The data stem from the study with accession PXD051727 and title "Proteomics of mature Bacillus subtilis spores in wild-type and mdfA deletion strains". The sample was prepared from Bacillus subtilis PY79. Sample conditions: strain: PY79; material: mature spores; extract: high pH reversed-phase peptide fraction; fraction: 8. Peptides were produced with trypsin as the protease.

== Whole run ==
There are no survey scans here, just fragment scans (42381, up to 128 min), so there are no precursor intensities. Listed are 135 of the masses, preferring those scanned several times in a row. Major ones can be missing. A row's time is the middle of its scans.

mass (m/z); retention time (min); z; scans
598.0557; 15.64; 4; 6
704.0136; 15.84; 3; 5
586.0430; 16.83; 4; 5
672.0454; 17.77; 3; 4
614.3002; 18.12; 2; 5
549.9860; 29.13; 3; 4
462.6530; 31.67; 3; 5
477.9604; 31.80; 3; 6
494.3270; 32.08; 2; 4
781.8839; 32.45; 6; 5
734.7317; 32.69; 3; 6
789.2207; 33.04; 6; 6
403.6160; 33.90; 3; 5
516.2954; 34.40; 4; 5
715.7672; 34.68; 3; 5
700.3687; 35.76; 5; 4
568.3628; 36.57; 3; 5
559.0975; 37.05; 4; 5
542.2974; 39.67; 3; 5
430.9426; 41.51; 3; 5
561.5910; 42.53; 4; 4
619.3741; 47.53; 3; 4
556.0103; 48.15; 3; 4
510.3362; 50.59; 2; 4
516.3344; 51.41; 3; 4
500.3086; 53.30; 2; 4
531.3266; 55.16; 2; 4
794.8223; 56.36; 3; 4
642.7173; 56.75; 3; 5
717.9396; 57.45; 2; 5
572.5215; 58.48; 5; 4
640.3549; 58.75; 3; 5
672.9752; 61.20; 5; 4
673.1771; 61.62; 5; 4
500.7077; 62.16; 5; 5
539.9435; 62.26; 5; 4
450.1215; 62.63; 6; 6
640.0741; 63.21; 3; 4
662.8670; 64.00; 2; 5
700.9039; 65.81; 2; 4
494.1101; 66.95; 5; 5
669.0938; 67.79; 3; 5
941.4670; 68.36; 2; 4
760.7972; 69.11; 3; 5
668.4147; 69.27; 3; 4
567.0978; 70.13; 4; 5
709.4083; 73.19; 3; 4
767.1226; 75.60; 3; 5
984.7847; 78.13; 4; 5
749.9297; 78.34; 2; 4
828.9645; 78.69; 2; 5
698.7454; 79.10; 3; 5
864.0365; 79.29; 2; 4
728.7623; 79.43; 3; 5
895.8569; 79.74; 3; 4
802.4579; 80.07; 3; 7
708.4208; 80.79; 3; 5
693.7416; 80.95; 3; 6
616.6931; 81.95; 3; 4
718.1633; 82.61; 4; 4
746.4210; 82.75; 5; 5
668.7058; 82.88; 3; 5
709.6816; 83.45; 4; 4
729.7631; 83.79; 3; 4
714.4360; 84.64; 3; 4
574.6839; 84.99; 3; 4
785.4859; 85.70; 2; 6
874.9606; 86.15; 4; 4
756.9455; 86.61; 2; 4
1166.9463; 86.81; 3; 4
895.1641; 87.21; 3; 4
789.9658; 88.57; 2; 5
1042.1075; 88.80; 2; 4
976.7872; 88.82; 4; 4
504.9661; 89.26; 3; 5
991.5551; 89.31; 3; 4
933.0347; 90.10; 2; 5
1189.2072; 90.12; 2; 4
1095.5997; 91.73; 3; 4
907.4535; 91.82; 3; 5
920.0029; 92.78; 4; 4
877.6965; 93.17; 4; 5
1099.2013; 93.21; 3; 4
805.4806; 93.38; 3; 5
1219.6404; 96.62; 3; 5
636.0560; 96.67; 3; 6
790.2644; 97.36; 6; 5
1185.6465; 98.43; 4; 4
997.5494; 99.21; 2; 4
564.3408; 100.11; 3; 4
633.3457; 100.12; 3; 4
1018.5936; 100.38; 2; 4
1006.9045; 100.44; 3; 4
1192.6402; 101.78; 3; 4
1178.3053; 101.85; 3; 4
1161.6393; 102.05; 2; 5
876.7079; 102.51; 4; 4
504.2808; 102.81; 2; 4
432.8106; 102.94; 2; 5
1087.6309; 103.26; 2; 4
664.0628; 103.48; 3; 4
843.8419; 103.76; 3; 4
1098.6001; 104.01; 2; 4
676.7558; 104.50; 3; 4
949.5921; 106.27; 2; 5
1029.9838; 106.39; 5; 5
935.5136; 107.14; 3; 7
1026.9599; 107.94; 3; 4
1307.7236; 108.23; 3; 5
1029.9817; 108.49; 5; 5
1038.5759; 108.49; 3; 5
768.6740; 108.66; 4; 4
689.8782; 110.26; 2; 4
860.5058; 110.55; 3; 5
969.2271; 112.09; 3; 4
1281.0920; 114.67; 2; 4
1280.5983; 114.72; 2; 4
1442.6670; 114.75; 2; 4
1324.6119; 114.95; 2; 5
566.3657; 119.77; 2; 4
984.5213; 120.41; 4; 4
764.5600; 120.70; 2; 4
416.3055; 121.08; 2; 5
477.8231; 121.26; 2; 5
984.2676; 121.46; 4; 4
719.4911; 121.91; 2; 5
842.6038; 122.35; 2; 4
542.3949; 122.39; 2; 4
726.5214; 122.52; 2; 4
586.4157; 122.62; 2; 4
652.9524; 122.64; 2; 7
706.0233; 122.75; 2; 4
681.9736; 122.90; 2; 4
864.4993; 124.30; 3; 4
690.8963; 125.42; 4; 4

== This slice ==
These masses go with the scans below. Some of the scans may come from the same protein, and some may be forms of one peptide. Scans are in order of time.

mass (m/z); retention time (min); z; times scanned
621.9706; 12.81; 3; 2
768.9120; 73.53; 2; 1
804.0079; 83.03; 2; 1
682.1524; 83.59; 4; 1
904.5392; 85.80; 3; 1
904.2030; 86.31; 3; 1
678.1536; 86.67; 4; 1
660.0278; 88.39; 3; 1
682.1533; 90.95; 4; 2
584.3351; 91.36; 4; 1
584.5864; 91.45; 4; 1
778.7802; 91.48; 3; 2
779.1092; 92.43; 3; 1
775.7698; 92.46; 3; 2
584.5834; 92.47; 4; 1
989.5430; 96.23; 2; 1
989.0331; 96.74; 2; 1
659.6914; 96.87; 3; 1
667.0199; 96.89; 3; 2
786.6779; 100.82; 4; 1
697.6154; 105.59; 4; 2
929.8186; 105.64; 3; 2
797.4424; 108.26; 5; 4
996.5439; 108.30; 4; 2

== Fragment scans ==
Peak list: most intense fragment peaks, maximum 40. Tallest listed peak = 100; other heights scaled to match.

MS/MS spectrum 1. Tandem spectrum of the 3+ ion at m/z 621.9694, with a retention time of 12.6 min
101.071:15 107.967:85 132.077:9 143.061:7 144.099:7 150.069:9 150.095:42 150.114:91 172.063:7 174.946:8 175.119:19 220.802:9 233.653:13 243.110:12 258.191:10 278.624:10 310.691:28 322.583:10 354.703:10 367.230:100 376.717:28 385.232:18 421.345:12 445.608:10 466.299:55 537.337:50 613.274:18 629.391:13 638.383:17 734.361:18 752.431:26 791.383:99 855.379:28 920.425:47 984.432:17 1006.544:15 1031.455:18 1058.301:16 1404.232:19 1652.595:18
Peptide: [+229.1629]-HVATNQEGGQM[+15.9949]QYR
Certainty: confident
Peaks accounted for: 175.119 = y1, 613.274 = y4, 855.379 = y7, 984.432 = y8, 367.230 = b1, 466.299 = b2, 233.653 = b2++, 537.337 = b3, 638.383 = b4, 752.431 = b5, 376.717 = b5++, 734.361 = y6-CH4SO, 791.383 = y7-CH4SO, 920.425 = y8-CH4SO, 310.691 = b4-H2O++, 243.110 = internal GGQ, 101.071 = immonium Q

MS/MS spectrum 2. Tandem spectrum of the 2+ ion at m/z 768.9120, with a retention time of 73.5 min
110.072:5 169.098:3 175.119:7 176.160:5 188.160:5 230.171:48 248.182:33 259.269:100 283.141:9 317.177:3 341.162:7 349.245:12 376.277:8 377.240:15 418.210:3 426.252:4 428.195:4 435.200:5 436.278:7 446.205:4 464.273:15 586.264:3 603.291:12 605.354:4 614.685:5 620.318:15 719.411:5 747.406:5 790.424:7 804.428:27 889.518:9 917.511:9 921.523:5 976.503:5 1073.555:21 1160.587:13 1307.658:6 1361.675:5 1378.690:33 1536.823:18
Peptide: [+229.1629]-FSPWGIPANYR
Certainty: confident
Peaks accounted for: 175.119 = y1, 620.318 = y5, 790.424 = y7, 976.503 = y8, 1073.555 = y9, 1160.587 = y10, 377.240 = b1, 464.273 = b2, 747.406 = b4, 804.428 = b5, 917.511 = b6, 435.200 = y3-NH3, 603.291 = y5-NH3, 349.245 = a1, 436.278 = a2, 719.411 = a4, 889.518 = a6, 1536.823 = precursor, 283.141 = internal PAN, 341.162 = internal PWG, 428.195 = internal SPWG, 446.205 = internal PANY, 230.171 = cleaved tag

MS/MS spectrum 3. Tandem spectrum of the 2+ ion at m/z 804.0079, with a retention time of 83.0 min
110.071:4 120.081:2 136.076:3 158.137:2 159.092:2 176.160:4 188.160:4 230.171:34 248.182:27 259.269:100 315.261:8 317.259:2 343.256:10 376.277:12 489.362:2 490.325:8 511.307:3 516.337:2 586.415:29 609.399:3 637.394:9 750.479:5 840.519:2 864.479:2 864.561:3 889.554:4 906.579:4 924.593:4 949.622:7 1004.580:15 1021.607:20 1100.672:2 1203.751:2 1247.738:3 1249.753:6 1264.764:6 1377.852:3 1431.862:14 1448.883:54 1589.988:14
Peptide: [+229.1629]-IFFIRDPLK[+229.1629]
Certainty: confident
Peaks accounted for: 376.277 = y1, 489.362 = y2, 586.415 = y3, 1264.764 = y8, 343.256 = b1, 490.325 = b2, 637.394 = b3, 750.479 = b4, 906.579 = b5, 1021.607 = b6, 511.307 = b6++, 840.519 = y5-NH3, 1100.672 = y7-NH3, 1247.738 = y8-NH3, 889.554 = b5-NH3, 1004.580 = b6-NH3, 315.261 = a1, 609.399 = a3, 120.081 = immonium F, 230.171 = cleaved tag

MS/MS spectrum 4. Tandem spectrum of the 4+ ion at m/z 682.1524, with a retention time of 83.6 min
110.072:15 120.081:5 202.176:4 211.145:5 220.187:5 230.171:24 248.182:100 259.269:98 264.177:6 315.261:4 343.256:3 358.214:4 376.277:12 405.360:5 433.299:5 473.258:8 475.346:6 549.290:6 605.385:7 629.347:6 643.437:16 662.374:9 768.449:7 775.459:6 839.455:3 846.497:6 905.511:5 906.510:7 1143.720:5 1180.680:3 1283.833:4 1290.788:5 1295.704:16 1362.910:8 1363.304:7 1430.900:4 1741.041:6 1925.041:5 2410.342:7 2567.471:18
Peptide: [+229.1629]-LW[+15.9949]YK[+229.1629]DDFPWK[+229.1629]PIGK[+229.1629]
Certainty: likely
Peaks accounted for: 376.277 = y1, 433.299 = y2, 643.437 = y4, 1283.833 = y7, 1430.900 = y8, 343.256 = b1, 1180.680 = b5, 1295.704 = b6, 315.261 = a1, 1363.304 = precursor++, 120.081 = immonium F, 230.171 = cleaved tag

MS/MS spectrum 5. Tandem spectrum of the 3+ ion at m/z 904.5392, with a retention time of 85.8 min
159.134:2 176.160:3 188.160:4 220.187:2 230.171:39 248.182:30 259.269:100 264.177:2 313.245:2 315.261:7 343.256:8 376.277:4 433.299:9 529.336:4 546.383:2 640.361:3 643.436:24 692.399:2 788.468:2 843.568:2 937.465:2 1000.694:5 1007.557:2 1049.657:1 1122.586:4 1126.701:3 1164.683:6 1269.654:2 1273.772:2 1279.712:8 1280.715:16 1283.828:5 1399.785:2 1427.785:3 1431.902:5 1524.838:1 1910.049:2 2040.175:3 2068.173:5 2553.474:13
Peptide: [+229.1629]-LWYK[+229.1629]DDFPWK[+229.1629]PIGK[+229.1629] selected as M+2
Certainty: confident
Peaks accounted for: 376.277 = y1, 433.299 = y2, 546.383 = y3, 643.436 = y4, 1000.694 = y5, 1283.828 = y7, 343.256 = b1, 529.336 = b2, 692.399 = b3, 1049.657 = b4, 1164.683 = b5, 1279.712 = b6, 640.361 = b6++, 315.261 = a1, 788.468 = internal FPWK[+229.1629], 230.171 = cleaved tag, 1280.715 = b6 isotope

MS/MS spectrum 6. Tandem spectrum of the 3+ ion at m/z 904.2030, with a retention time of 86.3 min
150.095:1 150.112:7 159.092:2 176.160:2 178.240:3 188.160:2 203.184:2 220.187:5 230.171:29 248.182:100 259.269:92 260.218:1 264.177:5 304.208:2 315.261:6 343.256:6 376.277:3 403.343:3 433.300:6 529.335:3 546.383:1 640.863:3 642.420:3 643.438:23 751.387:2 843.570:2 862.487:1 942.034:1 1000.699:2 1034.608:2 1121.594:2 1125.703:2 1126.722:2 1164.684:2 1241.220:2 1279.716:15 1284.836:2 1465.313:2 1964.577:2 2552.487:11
Peptide: [+229.1629]-LWYK[+229.1629]DDFPWK[+229.1629]PIGK[+229.1629] selected as M+1
Certainty: confident
Peaks accounted for: 376.277 = y1, 433.300 = y2, 546.383 = y3, 643.438 = y4, 1000.699 = y5, 642.420 = y7++, 343.256 = b1, 529.335 = b2, 1164.684 = b5, 1279.716 = b6, 315.261 = a1, 159.092 = immonium W, 230.171 = cleaved tag

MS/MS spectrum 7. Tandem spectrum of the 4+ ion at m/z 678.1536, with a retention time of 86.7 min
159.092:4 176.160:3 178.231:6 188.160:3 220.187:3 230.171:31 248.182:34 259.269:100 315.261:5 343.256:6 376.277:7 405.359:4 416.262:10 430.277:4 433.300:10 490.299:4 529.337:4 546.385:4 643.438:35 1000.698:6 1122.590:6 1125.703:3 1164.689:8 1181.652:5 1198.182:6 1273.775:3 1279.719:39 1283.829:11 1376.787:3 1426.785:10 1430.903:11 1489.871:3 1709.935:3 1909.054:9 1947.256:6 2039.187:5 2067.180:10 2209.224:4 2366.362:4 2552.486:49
Peptide: [+229.1629]-LWYK[+229.1629]DDFPWK[+229.1629]PIGK[+229.1629]
Certainty: confident
Peaks accounted for: 376.277 = y1, 433.300 = y2, 546.385 = y3, 643.438 = y4, 1000.698 = y5, 1283.829 = y7, 1430.903 = y8, 343.256 = b1, 529.337 = b2, 1164.689 = b5, 1279.719 = b6, 1426.785 = b7, 1709.935 = b9, 2067.180 = b10, 315.261 = a1, 2039.187 = a10, 159.092 = immonium W, 230.171 = cleaved tag

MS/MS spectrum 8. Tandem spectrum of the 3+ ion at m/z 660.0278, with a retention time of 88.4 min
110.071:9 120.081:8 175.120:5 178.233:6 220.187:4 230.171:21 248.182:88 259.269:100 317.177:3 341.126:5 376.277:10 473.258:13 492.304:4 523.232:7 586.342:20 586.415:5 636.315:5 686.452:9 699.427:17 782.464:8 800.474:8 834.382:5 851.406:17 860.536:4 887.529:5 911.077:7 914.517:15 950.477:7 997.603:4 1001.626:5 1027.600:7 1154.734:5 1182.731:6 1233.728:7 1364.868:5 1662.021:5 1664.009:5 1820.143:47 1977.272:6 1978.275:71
Peptide: [+229.1629]-NELITNLVNTLSTC[+57.0215]R selected as M+1
Certainty: confident
Peaks accounted for: 175.120 = y1, 523.232 = y4, 636.315 = y5, 851.406 = y7, 950.477 = y8, 473.258 = b2, 586.342 = b3, 699.427 = b4, 800.474 = b5, 914.517 = b6, 1027.600 = b7, 834.382 = y7-NH3, 782.464 = b5-H2O, 230.171 = cleaved tag

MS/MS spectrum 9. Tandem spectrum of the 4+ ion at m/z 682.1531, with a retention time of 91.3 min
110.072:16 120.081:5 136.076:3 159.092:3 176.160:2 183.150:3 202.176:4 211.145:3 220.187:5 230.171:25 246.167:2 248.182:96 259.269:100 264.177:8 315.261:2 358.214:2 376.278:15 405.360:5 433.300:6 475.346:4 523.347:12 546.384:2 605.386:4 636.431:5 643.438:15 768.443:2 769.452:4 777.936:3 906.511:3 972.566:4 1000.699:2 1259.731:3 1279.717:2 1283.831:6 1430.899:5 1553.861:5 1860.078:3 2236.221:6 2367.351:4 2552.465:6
Against scan 7, this peptide measures about 16.00 Da heavier. The peaks in common include that scan's y1, y2, y3, y4, y5, y7 and y8.
Peptide: [+229.1629]-LW[+15.9949]YK[+229.1629]DDFPWK[+229.1629]PIGK[+229.1629]
Certainty: possible
Next best: [+229.1629]-LWYK[+229.1629]DDFPW[+15.9949]K[+229.1629]PIGK[+229.1629], unlikely
Fragments explained for the first candidate: 376.278 = y1, 433.300 = y2, 546.384 = y3, 643.438 = y4, 1000.699 = y5, 1283.831 = y7, 1430.899 = y8, 315.261 = a1, 120.081 = immonium F, 136.076 = immonium Y, 159.092 = immonium W, 230.171 = cleaved tag

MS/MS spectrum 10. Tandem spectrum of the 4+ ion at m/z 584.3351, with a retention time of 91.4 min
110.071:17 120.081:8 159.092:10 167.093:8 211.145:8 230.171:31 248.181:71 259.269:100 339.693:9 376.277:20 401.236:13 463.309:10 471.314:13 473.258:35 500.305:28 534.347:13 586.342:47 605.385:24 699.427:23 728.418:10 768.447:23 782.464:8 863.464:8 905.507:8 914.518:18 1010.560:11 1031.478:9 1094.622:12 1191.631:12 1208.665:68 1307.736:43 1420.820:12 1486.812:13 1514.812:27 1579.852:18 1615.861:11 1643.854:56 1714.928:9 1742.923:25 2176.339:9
Peptide: [+229.1629]-NELITNLVNTLSTC[+57.0215]RK[+229.1629]
Certainty: confident
Peaks accounted for: 376.277 = y1, 1094.622 = y7, 1208.665 = y8, 1307.736 = y9, 1420.820 = y10, 473.258 = b2, 586.342 = b3, 699.427 = b4, 914.518 = b6, 863.464 = y5-NH3, 1191.631 = y8-NH3, 782.464 = b5-H2O, 230.171 = cleaved tag

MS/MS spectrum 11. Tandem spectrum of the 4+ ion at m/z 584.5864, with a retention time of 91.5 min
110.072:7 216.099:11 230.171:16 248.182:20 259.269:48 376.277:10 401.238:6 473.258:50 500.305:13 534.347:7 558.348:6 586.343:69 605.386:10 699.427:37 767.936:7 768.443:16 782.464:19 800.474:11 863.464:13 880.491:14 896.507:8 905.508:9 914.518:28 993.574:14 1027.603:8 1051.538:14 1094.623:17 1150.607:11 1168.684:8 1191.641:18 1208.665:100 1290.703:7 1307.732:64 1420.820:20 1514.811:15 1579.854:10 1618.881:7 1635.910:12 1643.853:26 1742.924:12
Peptide: [+229.1629]-NELITNLVNTLSTC[+57.0215]RK[+229.1629] selected as M+1
Certainty: confident
Peaks accounted for: 376.277 = y1, 880.491 = y5, 993.574 = y6, 1094.623 = y7, 1208.665 = y8, 1307.732 = y9, 1420.820 = y10, 767.936 = y11++, 1635.910 = y12, 473.258 = b2, 586.343 = b3, 699.427 = b4, 800.474 = b5, 914.518 = b6, 1027.603 = b7, 863.464 = y5-NH3, 1191.641 = y8-NH3, 1290.703 = y9-NH3, 1618.881 = y12-NH3, 782.464 = b5-H2O, 896.507 = b6-H2O, 558.348 = a3, 216.099 = internal TN, 230.171 = cleaved tag, 768.443 = y11++ isotope

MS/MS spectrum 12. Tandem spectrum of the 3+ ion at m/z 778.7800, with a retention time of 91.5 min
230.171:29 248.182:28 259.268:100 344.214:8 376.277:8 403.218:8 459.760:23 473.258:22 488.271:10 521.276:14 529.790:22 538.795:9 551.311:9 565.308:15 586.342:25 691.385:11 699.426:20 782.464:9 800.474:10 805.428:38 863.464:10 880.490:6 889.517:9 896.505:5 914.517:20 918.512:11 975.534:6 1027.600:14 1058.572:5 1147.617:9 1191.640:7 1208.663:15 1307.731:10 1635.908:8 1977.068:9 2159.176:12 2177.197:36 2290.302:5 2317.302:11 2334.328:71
Same neutral mass as scan 10, in a different charge state and at about the same time. Recurring here: scan 10's b2, b3, b4, b6, y1, y8 and y9.
Peptide: [+229.1629]-NELITNLVNTLSTC[+57.0215]RK[+229.1629]
Certainty: confident
Peaks accounted for: 376.277 = y1, 880.490 = y5, 1208.663 = y8, 1307.731 = y9, 1635.908 = y12, 344.214 = b1, 473.258 = b2, 586.342 = b3, 699.426 = b4, 800.474 = b5, 914.517 = b6, 1027.600 = b7, 863.464 = y5-NH3, 1191.640 = y8-NH3, 782.464 = b5-H2O, 896.505 = b6-H2O, 2334.328 = precursor, 403.218 = internal TLST, 230.171 = cleaved tag

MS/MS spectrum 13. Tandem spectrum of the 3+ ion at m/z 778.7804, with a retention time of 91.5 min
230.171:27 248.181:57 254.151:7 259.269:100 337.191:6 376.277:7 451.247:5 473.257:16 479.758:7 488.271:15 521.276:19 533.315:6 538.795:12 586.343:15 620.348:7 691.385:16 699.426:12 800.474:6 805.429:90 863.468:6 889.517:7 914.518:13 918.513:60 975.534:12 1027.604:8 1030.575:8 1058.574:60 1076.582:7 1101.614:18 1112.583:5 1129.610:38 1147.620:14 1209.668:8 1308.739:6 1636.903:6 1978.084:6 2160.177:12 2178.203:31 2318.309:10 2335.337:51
Same precursor as scan 12 and at about the same time. The peaks in common include scan 12's b2, b3, b4, b5, b6, b7 and y1.
Peptide: [+229.1629]-NELITNLVNTLSTC[+57.0215]RK[+229.1629]
Certainty: probable
Peaks accounted for: 376.277 = y1, 473.257 = b2, 586.343 = b3, 699.426 = b4, 800.474 = b5, 914.518 = b6, 1027.604 = b7, 863.468 = y5-NH3, 230.171 = cleaved tag

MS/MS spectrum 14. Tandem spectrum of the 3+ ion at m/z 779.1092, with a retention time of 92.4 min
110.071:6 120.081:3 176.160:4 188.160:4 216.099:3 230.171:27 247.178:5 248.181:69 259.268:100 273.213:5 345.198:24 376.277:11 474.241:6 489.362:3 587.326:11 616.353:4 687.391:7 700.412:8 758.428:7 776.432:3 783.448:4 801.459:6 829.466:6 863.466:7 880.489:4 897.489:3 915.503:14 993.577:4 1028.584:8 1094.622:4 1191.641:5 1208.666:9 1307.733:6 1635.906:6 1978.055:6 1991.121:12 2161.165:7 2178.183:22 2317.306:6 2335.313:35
Relative to scan 13, the neutral mass is about 0.99 Da heavier. The peaks in common include scan 13's y1. Moved by the same mass: that scan's b2 to 474.241, b3 to 587.326, b4 to 700.412, b5 to 801.459, b6 to 915.503.
Peptide: [+229.1629]-N[+0.9840]ELITNLVNTLSTC[+57.0215]RK[+229.1629]
Certainty: confident
Peaks accounted for: 376.277 = y1, 880.489 = y5, 993.577 = y6, 1094.622 = y7, 1208.666 = y8, 1307.733 = y9, 1635.906 = y12, 1991.121 = y15, 345.198 = b1, 474.241 = b2, 587.326 = b3, 700.412 = b4, 801.459 = b5, 915.503 = b6, 1028.584 = b7, 776.432 = y4-NH3, 863.466 = y5-NH3, 1191.641 = y8-NH3, 783.448 = b5-H2O, 897.489 = b6-H2O, 2335.313 = precursor, 230.171 = cleaved tag

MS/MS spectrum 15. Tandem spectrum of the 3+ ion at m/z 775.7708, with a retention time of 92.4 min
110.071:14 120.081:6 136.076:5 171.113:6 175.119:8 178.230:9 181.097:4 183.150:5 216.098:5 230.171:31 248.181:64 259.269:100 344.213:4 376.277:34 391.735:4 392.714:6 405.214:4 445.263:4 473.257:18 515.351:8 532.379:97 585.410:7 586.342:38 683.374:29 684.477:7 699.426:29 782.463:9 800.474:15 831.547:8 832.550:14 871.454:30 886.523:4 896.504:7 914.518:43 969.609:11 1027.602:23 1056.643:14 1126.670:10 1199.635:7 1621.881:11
Compared with scan 10, this peptide measures about 9.02 Da lighter. Recurring here: that scan's b2, b3, b4, b6 and y1. Moved by the same mass: that scan's y8 to 1199.635.
Peptide: [+229.1629]-NELITNLVNTLSTC[+47.9847]RK[+229.1629]
Certainty: probable
Peaks accounted for: 376.277 = y1, 532.379 = y2, 683.374 = y3, 392.714 = y4++, 871.454 = y5, 1199.635 = y8, 344.213 = b1, 473.257 = b2, 586.342 = b3, 699.426 = b4, 800.474 = b5, 914.518 = b6, 1027.602 = b7, 1126.670 = b8, 515.351 = y2-NH3, 782.463 = b5-H2O, 896.504 = b6-H2O, 445.263 = a2, 886.523 = a6, 216.098 = internal TN, 230.171 = cleaved tag

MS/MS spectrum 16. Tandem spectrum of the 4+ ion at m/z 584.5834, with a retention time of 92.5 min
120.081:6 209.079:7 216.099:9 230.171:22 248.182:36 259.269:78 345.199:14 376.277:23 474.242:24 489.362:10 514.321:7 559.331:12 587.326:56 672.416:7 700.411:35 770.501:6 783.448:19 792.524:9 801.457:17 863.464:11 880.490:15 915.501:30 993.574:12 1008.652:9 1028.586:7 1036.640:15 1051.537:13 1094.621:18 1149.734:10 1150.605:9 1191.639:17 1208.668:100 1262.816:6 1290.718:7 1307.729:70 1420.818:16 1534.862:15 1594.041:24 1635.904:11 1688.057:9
The same neutral mass as scan 14, at another charge and at about the same time. The peaks in common include that scan's b7, y1, y5, y6, y7, y8, y9 and y12.
Peptide: [+229.1629]-N[+0.9840]ELITNLVNTLSTC[+57.0215]RK[+229.1629]
Certainty: confident
Peaks accounted for: 376.277 = y1, 880.490 = y5, 993.574 = y6, 1094.621 = y7, 1208.668 = y8, 1307.729 = y9, 1420.818 = y10, 1534.862 = y11, 1635.904 = y12, 345.199 = b1, 474.242 = b2, 587.326 = b3, 700.411 = b4, 801.457 = b5, 915.501 = b6, 1028.586 = b7, 863.464 = y5-NH3, 1191.639 = y8-NH3, 1290.718 = y9-NH3, 783.448 = b5-H2O, 559.331 = a3, 672.416 = a4, 216.099 = internal TN, 230.171 = cleaved tag

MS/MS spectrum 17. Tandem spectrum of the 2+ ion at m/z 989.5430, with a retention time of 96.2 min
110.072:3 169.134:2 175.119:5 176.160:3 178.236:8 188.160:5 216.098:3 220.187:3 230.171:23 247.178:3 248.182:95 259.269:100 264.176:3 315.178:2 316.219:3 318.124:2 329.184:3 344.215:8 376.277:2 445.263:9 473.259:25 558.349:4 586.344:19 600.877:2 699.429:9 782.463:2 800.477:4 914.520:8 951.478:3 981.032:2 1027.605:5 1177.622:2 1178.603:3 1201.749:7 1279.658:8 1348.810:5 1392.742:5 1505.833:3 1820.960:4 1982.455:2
Relative to scan 10, the neutral mass is about 356.24 Da lighter. The peaks in common include that scan's b2, b3, b4 and b6.
Peptide: [+229.1629]-NELITNLVN[+0.9840]TLSTC[+57.0215]R
Certainty: probable
Peaks accounted for: 175.119 = y1, 344.215 = b1, 473.259 = b2, 586.344 = b3, 699.429 = b4, 800.477 = b5, 914.520 = b6, 1027.605 = b7, 318.124 = y2-NH3, 782.463 = b5-H2O, 316.219 = a1, 445.263 = a2, 558.349 = a3, 329.184 = internal ITN, 230.171 = cleaved tag

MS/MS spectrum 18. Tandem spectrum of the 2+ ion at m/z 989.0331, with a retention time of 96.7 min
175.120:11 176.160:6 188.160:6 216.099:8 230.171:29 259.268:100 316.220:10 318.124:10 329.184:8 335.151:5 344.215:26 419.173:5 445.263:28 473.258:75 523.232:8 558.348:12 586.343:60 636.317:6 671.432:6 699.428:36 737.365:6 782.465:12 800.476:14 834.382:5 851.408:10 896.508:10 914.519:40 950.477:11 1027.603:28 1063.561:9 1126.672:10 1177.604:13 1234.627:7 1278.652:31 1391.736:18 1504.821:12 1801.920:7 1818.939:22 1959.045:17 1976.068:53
Compared with scan 17, this peptide measures about 1.02 Da lighter. The peaks in common include scan 17's b1, b2, b3, b4, b5, b6, b7 and y1.
Peptide: [+229.1629]-NELITNLVNTLSTC[+57.0215]R
Certainty: confident
Peaks accounted for: 175.120 = y1, 335.151 = y2, 523.232 = y4, 636.317 = y5, 737.365 = y6, 851.408 = y7, 950.477 = y8, 1063.561 = y9, 1177.604 = y10, 1278.652 = y11, 1391.736 = y12, 1504.821 = y13, 344.215 = b1, 473.258 = b2, 586.343 = b3, 699.428 = b4, 800.476 = b5, 914.519 = b6, 1027.603 = b7, 1126.672 = b8, 318.124 = y2-NH3, 419.173 = y3-NH3, 834.382 = y7-NH3, 782.465 = b5-H2O, 896.508 = b6-H2O, 316.220 = a1, 445.263 = a2, 558.348 = a3, 671.432 = a4, 216.099 = internal TN, 329.184 = internal ITN, 230.171 = cleaved tag

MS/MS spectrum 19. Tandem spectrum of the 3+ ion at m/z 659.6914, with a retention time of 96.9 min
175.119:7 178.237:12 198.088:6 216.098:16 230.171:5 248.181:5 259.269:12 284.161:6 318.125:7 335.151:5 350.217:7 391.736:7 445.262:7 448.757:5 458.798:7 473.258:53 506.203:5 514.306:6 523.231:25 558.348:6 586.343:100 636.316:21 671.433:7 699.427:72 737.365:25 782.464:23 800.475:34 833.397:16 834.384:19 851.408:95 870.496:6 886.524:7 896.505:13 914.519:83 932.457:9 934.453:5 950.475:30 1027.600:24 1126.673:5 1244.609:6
The same neutral mass as scan 18, at another charge and at about the same time. The peaks in common include that scan's b8, y1, y2, y4, y5, y6, y7 and y8.
Peptide: [+229.1629]-NELITNLVNTLSTC[+57.0215]R
Certainty: confident
Peaks accounted for: 175.119 = y1, 335.151 = y2, 523.231 = y4, 636.316 = y5, 737.365 = y6, 851.408 = y7, 950.475 = y8, 473.258 = b2, 586.343 = b3, 699.427 = b4, 800.475 = b5, 914.519 = b6, 1027.600 = b7, 1126.673 = b8, 318.125 = y2-NH3, 506.203 = y4-NH3, 833.397 = y7-H2O, 834.384 = y7-NH3, 782.464 = b5-H2O, 896.505 = b6-H2O, 445.262 = a2, 558.348 = a3, 671.433 = a4, 886.524 = a6, 198.088 = internal TN-H2O, 216.098 = internal TN, 230.171 = cleaved tag

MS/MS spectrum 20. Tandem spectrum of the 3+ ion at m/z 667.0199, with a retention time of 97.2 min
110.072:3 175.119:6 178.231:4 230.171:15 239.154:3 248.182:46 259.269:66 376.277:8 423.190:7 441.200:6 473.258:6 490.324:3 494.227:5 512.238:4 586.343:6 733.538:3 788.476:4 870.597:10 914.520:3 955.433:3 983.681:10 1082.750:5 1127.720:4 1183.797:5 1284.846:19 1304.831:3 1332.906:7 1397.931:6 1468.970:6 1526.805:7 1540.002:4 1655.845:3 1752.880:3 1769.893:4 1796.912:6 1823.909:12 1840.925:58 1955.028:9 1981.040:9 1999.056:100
Peptide: no peptide assigned

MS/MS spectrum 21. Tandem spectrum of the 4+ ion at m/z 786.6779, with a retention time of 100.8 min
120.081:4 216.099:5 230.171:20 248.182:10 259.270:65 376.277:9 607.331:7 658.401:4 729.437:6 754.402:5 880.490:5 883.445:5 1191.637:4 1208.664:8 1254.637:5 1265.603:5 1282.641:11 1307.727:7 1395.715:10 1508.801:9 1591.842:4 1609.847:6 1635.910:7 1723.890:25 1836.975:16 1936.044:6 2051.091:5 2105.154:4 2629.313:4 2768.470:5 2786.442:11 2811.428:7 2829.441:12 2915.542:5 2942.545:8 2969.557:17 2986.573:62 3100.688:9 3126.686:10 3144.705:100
Relative to scan 13, this peptide measures about 809.36 Da heavier. Recurring here: scan 13's y1. Shifted by that mass: that scan's b2 to 1282.641 (b8 here), b3 to 1395.715 (b9 here), b4 to 1508.801 (b10 here), b5 to 1609.847 (b11 here), b6 to 1723.890 (b12 here).
Peptide: [+229.1629]-FTEFERNELITNLVNTLSTC[+57.0215]RK[+229.1629]
Certainty: confident
Peaks accounted for: 376.277 = y1, 880.490 = y5, 1208.664 = y8, 1307.727 = y9, 1635.910 = y12, 2105.154 = y16, 607.331 = b3, 754.402 = b4, 883.445 = b5, 1282.641 = b8, 1395.715 = b9, 1508.801 = b10, 1609.847 = b11, 1723.890 = b12, 1836.975 = b13, 1936.044 = b14, 1191.637 = y8-NH3, 1265.603 = b8-NH3, 1591.842 = b11-H2O, 1254.637 = a8, 120.081 = immonium F, 230.171 = cleaved tag

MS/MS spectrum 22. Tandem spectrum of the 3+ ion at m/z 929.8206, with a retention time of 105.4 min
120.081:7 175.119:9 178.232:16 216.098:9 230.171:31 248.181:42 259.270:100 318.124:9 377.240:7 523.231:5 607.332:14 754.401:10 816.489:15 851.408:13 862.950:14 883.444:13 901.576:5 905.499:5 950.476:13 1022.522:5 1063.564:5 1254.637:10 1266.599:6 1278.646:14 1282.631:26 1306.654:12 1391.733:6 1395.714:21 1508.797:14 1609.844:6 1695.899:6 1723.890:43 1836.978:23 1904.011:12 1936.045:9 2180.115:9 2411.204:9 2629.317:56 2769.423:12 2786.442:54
Peptide: [+229.1629]-FTEFERNELITNLVNTLSTC[+57.0215]R selected as M+1
Certainty: confident
Peaks accounted for: 175.119 = y1, 523.231 = y4, 851.408 = y7, 950.476 = y8, 1063.564 = y9, 1278.646 = y11, 1391.733 = y12, 1904.011 = y16, 2180.115 = y18, 377.240 = b1, 607.332 = b3, 754.401 = b4, 883.444 = b5, 1282.631 = b8, 1395.714 = b9, 1508.797 = b10, 1609.844 = b11, 1723.890 = b12, 1836.978 = b13, 1936.045 = b14, 318.124 = y2-NH3, 1022.522 = b6-NH3, 1254.637 = a8, 1695.899 = a12, 2786.442 = precursor, 216.098 = internal TN, 120.081 = immonium F, 230.171 = cleaved tag

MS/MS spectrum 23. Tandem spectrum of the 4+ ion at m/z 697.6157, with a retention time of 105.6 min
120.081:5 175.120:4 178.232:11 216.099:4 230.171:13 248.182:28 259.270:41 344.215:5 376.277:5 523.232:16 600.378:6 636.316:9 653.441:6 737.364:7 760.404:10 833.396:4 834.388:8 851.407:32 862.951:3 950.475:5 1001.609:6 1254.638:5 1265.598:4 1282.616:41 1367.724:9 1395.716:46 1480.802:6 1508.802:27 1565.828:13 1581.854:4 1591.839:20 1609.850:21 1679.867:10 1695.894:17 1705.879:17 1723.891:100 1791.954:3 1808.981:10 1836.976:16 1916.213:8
Peptide: [+229.1629]-FTEFERNELITNLVNTLSTC[+57.0215]R selected as M+1
Certainty: confident
Peaks accounted for: 175.120 = y1, 523.232 = y4, 636.316 = y5, 737.364 = y6, 851.407 = y7, 950.475 = y8, 1395.716 = b9, 1508.802 = b10, 1609.850 = b11, 1723.891 = b12, 1836.976 = b13, 833.396 = y7-H2O, 834.388 = y7-NH3, 1265.598 = b8-NH3, 1591.839 = b11-H2O, 1705.879 = b12-H2O, 1367.724 = a9, 1480.802 = a10, 1581.854 = a11, 1695.894 = a12, 1808.981 = a13, 216.099 = internal TN, 120.081 = immonium F, 230.171 = cleaved tag

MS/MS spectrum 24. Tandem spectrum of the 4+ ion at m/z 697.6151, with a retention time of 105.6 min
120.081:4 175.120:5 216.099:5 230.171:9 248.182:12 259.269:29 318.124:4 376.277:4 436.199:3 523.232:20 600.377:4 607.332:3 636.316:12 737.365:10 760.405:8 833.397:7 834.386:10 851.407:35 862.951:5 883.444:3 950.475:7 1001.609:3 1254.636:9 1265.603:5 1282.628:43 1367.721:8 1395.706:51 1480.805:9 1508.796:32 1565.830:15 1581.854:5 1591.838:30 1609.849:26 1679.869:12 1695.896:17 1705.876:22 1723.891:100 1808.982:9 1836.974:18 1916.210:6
Peptide: [+229.1629]-FTEFERNELITNLVNTLSTC[+57.0215]R selected as M+1
Certainty: confident
Peaks accounted for: 175.120 = y1, 436.199 = y3, 523.232 = y4, 636.316 = y5, 737.365 = y6, 851.407 = y7, 950.475 = y8, 607.332 = b3, 883.444 = b5, 1282.628 = b8, 1395.706 = b9, 1508.796 = b10, 1609.849 = b11, 1723.891 = b12, 1836.974 = b13, 318.124 = y2-NH3, 833.397 = y7-H2O, 834.386 = y7-NH3, 1265.603 = b8-NH3, 1591.838 = b11-H2O, 1705.876 = b12-H2O, 1254.636 = a8, 1367.721 = a9, 1480.805 = a10, 1581.854 = a11, 1695.896 = a12, 1808.982 = a13, 216.099 = internal TN, 120.081 = immonium F, 230.171 = cleaved tag

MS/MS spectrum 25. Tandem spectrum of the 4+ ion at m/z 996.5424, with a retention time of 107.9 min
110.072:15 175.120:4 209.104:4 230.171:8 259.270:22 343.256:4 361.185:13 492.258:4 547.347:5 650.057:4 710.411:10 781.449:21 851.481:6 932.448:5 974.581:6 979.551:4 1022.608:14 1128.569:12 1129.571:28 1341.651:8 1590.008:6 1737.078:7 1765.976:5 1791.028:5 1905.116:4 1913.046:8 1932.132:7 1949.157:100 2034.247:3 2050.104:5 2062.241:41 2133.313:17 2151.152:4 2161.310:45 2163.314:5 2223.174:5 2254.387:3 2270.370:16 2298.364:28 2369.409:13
Peptide: [+229.1629]-IFFIRDPLK[+229.1629]FPDLVHAFQPDPVTNIQDGER
Certainty: possible
Peaks accounted for: 175.120 = y1, 361.185 = y3, 932.448 = y8, 1128.569 = y10, 343.256 = b1, 974.581 = b12++, 650.057 = b12+++, 1022.608 = b13-NH3++, 110.072 = immonium H, 230.171 = cleaved tag

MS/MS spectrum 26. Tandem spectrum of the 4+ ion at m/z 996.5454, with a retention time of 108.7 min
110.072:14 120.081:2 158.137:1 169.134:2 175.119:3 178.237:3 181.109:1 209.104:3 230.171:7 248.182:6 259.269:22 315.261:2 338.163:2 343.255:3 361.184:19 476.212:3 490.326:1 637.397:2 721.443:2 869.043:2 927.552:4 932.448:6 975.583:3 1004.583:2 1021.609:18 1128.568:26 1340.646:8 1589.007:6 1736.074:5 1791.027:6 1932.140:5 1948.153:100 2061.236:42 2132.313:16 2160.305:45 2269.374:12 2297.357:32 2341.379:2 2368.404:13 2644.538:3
Relative to scan 3, the neutral mass is about 2376.15 Da heavier. Recurring here: scan 3's b1, b2, b3 and b6.
Peptide: [+229.1629]-IFFIRDPLK[+229.1629]FPDLVHAFQPDPVTNIQDGER
Certainty: confident
Peaks accounted for: 175.119 = y1, 361.184 = y3, 476.212 = y4, 932.448 = y8, 1128.568 = y10, 1340.646 = y12, 343.255 = b1, 490.326 = b2, 637.397 = b3, 1021.609 = b6, 1589.007 = b9, 1736.074 = b10, 1948.153 = b12, 2061.236 = b13, 2160.305 = b14, 2297.357 = b15, 2368.404 = b16, 1004.583 = b6-NH3, 315.261 = a1, 2132.313 = a14, 2269.374 = a15, 181.109 = internal HA-CO, 209.104 = internal HA, 927.552 = internal PLK[+229.1629]FPD, 110.072 = immonium H, 120.081 = immonium F, 230.171 = cleaved tag

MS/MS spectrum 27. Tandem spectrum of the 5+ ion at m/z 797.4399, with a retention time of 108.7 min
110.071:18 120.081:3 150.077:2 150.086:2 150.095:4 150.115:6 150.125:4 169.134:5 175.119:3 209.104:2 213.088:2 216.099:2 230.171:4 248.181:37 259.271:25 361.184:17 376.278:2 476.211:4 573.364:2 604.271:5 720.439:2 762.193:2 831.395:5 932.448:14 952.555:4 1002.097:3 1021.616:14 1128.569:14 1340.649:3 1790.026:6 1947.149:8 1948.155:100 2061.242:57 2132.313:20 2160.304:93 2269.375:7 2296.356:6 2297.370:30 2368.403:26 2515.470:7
The same neutral mass as scan 26, at another charge and at about the same time. The peaks in common include scan 26's b15, b16, y1, y3, y4, y8, y10 and y12.
Peptide: [+229.1629]-IFFIRDPLK[+229.1629]FPDLVHAFQPDPVTNIQDGER
Certainty: confident
Peaks accounted for: 175.119 = y1, 361.184 = y3, 476.211 = y4, 604.271 = y5, 831.395 = y7, 932.448 = y8, 1128.569 = y10, 1340.649 = y12, 1021.616 = b6, 1948.155 = b12, 2061.242 = b13, 2160.304 = b14, 2297.370 = b15, 2368.403 = b16, 2515.470 = b17, 2132.313 = a14, 2269.375 = a15, 209.104 = internal HA, 213.088 = internal DP, 216.099 = internal TN, 110.071 = immonium H, 120.081 = immonium F, 230.171 = cleaved tag

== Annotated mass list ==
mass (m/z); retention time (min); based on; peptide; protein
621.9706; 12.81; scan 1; [+229.1629]-HVATNQEGGQM[+15.9949]QYR; katX
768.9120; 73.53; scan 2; [+229.1629]-FSPWGIPANYR; katX
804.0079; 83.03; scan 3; [+229.1629]-IFFIRDPLK[+229.1629]; katX
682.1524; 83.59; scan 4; [+229.1629]-LW[+15.9949]YK[+229.1629]DDFPWK[+229.1629]PIGK[+229.1629] (uncertain); katX, if the peptide is right
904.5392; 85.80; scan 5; [+229.1629]-LWYK[+229.1629]DDFPWK[+229.1629]PIGK[+229.1629] selected as M+2; katX
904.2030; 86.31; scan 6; [+229.1629]-LWYK[+229.1629]DDFPWK[+229.1629]PIGK[+229.1629] selected as M+1; katX
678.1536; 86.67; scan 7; [+229.1629]-LWYK[+229.1629]DDFPWK[+229.1629]PIGK[+229.1629]; katX
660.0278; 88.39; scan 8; [+229.1629]-NELITNLVNTLSTC[+57.0215]R selected as M+1; katX
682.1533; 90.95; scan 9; [+229.1629]-LW[+15.9949]YK[+229.1629]DDFPWK[+229.1629]PIGK[+229.1629] (uncertain); katX, if the peptide is right
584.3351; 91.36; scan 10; [+229.1629]-NELITNLVNTLSTC[+57.0215]RK[+229.1629]; katX
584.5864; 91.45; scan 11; [+229.1629]-NELITNLVNTLSTC[+57.0215]RK[+229.1629] selected as M+1; katX
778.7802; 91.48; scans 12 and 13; [+229.1629]-NELITNLVNTLSTC[+57.0215]RK[+229.1629]; katX
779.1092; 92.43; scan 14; [+229.1629]-N[+0.9840]ELITNLVNTLSTC[+57.0215]RK[+229.1629]; katX
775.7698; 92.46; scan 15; [+229.1629]-NELITNLVNTLSTC[+47.9847]RK[+229.1629]; katX
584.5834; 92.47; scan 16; [+229.1629]-N[+0.9840]ELITNLVNTLSTC[+57.0215]RK[+229.1629]; katX
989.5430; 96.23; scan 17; [+229.1629]-NELITNLVN[+0.9840]TLSTC[+57.0215]R; katX
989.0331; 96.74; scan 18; [+229.1629]-NELITNLVNTLSTC[+57.0215]R; katX
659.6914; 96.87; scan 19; [+229.1629]-NELITNLVNTLSTC[+57.0215]R; katX
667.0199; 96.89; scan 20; unassigned; -
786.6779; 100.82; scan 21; [+229.1629]-FTEFERNELITNLVNTLSTC[+57.0215]RK[+229.1629]; katX
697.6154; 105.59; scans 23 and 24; [+229.1629]-FTEFERNELITNLVNTLSTC[+57.0215]R selected as M+1; katX
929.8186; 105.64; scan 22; [+229.1629]-FTEFERNELITNLVNTLSTC[+57.0215]R selected as M+1; katX
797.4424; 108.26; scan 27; [+229.1629]-IFFIRDPLK[+229.1629]FPDLVHAFQPDPVTNIQDGER; katX
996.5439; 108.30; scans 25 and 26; [+229.1629]-IFFIRDPLK[+229.1629]FPDLVHAFQPDPVTNIQDGER; katX

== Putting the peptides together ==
- Scans 1, 2, 3, 5, 6, 7, 8, 10, 11, 12, 13, 14, 15, 16, 17, 18, 19, 21, 22, 23, 24, 26 and 27: 9 peptides of Catalase X (katX, P94377). These scans cover residues 165-194, 213-223, 315-328, 394-407 and 467-488 of its 547 residues. Scans 4, 9 and 25 may belong here too.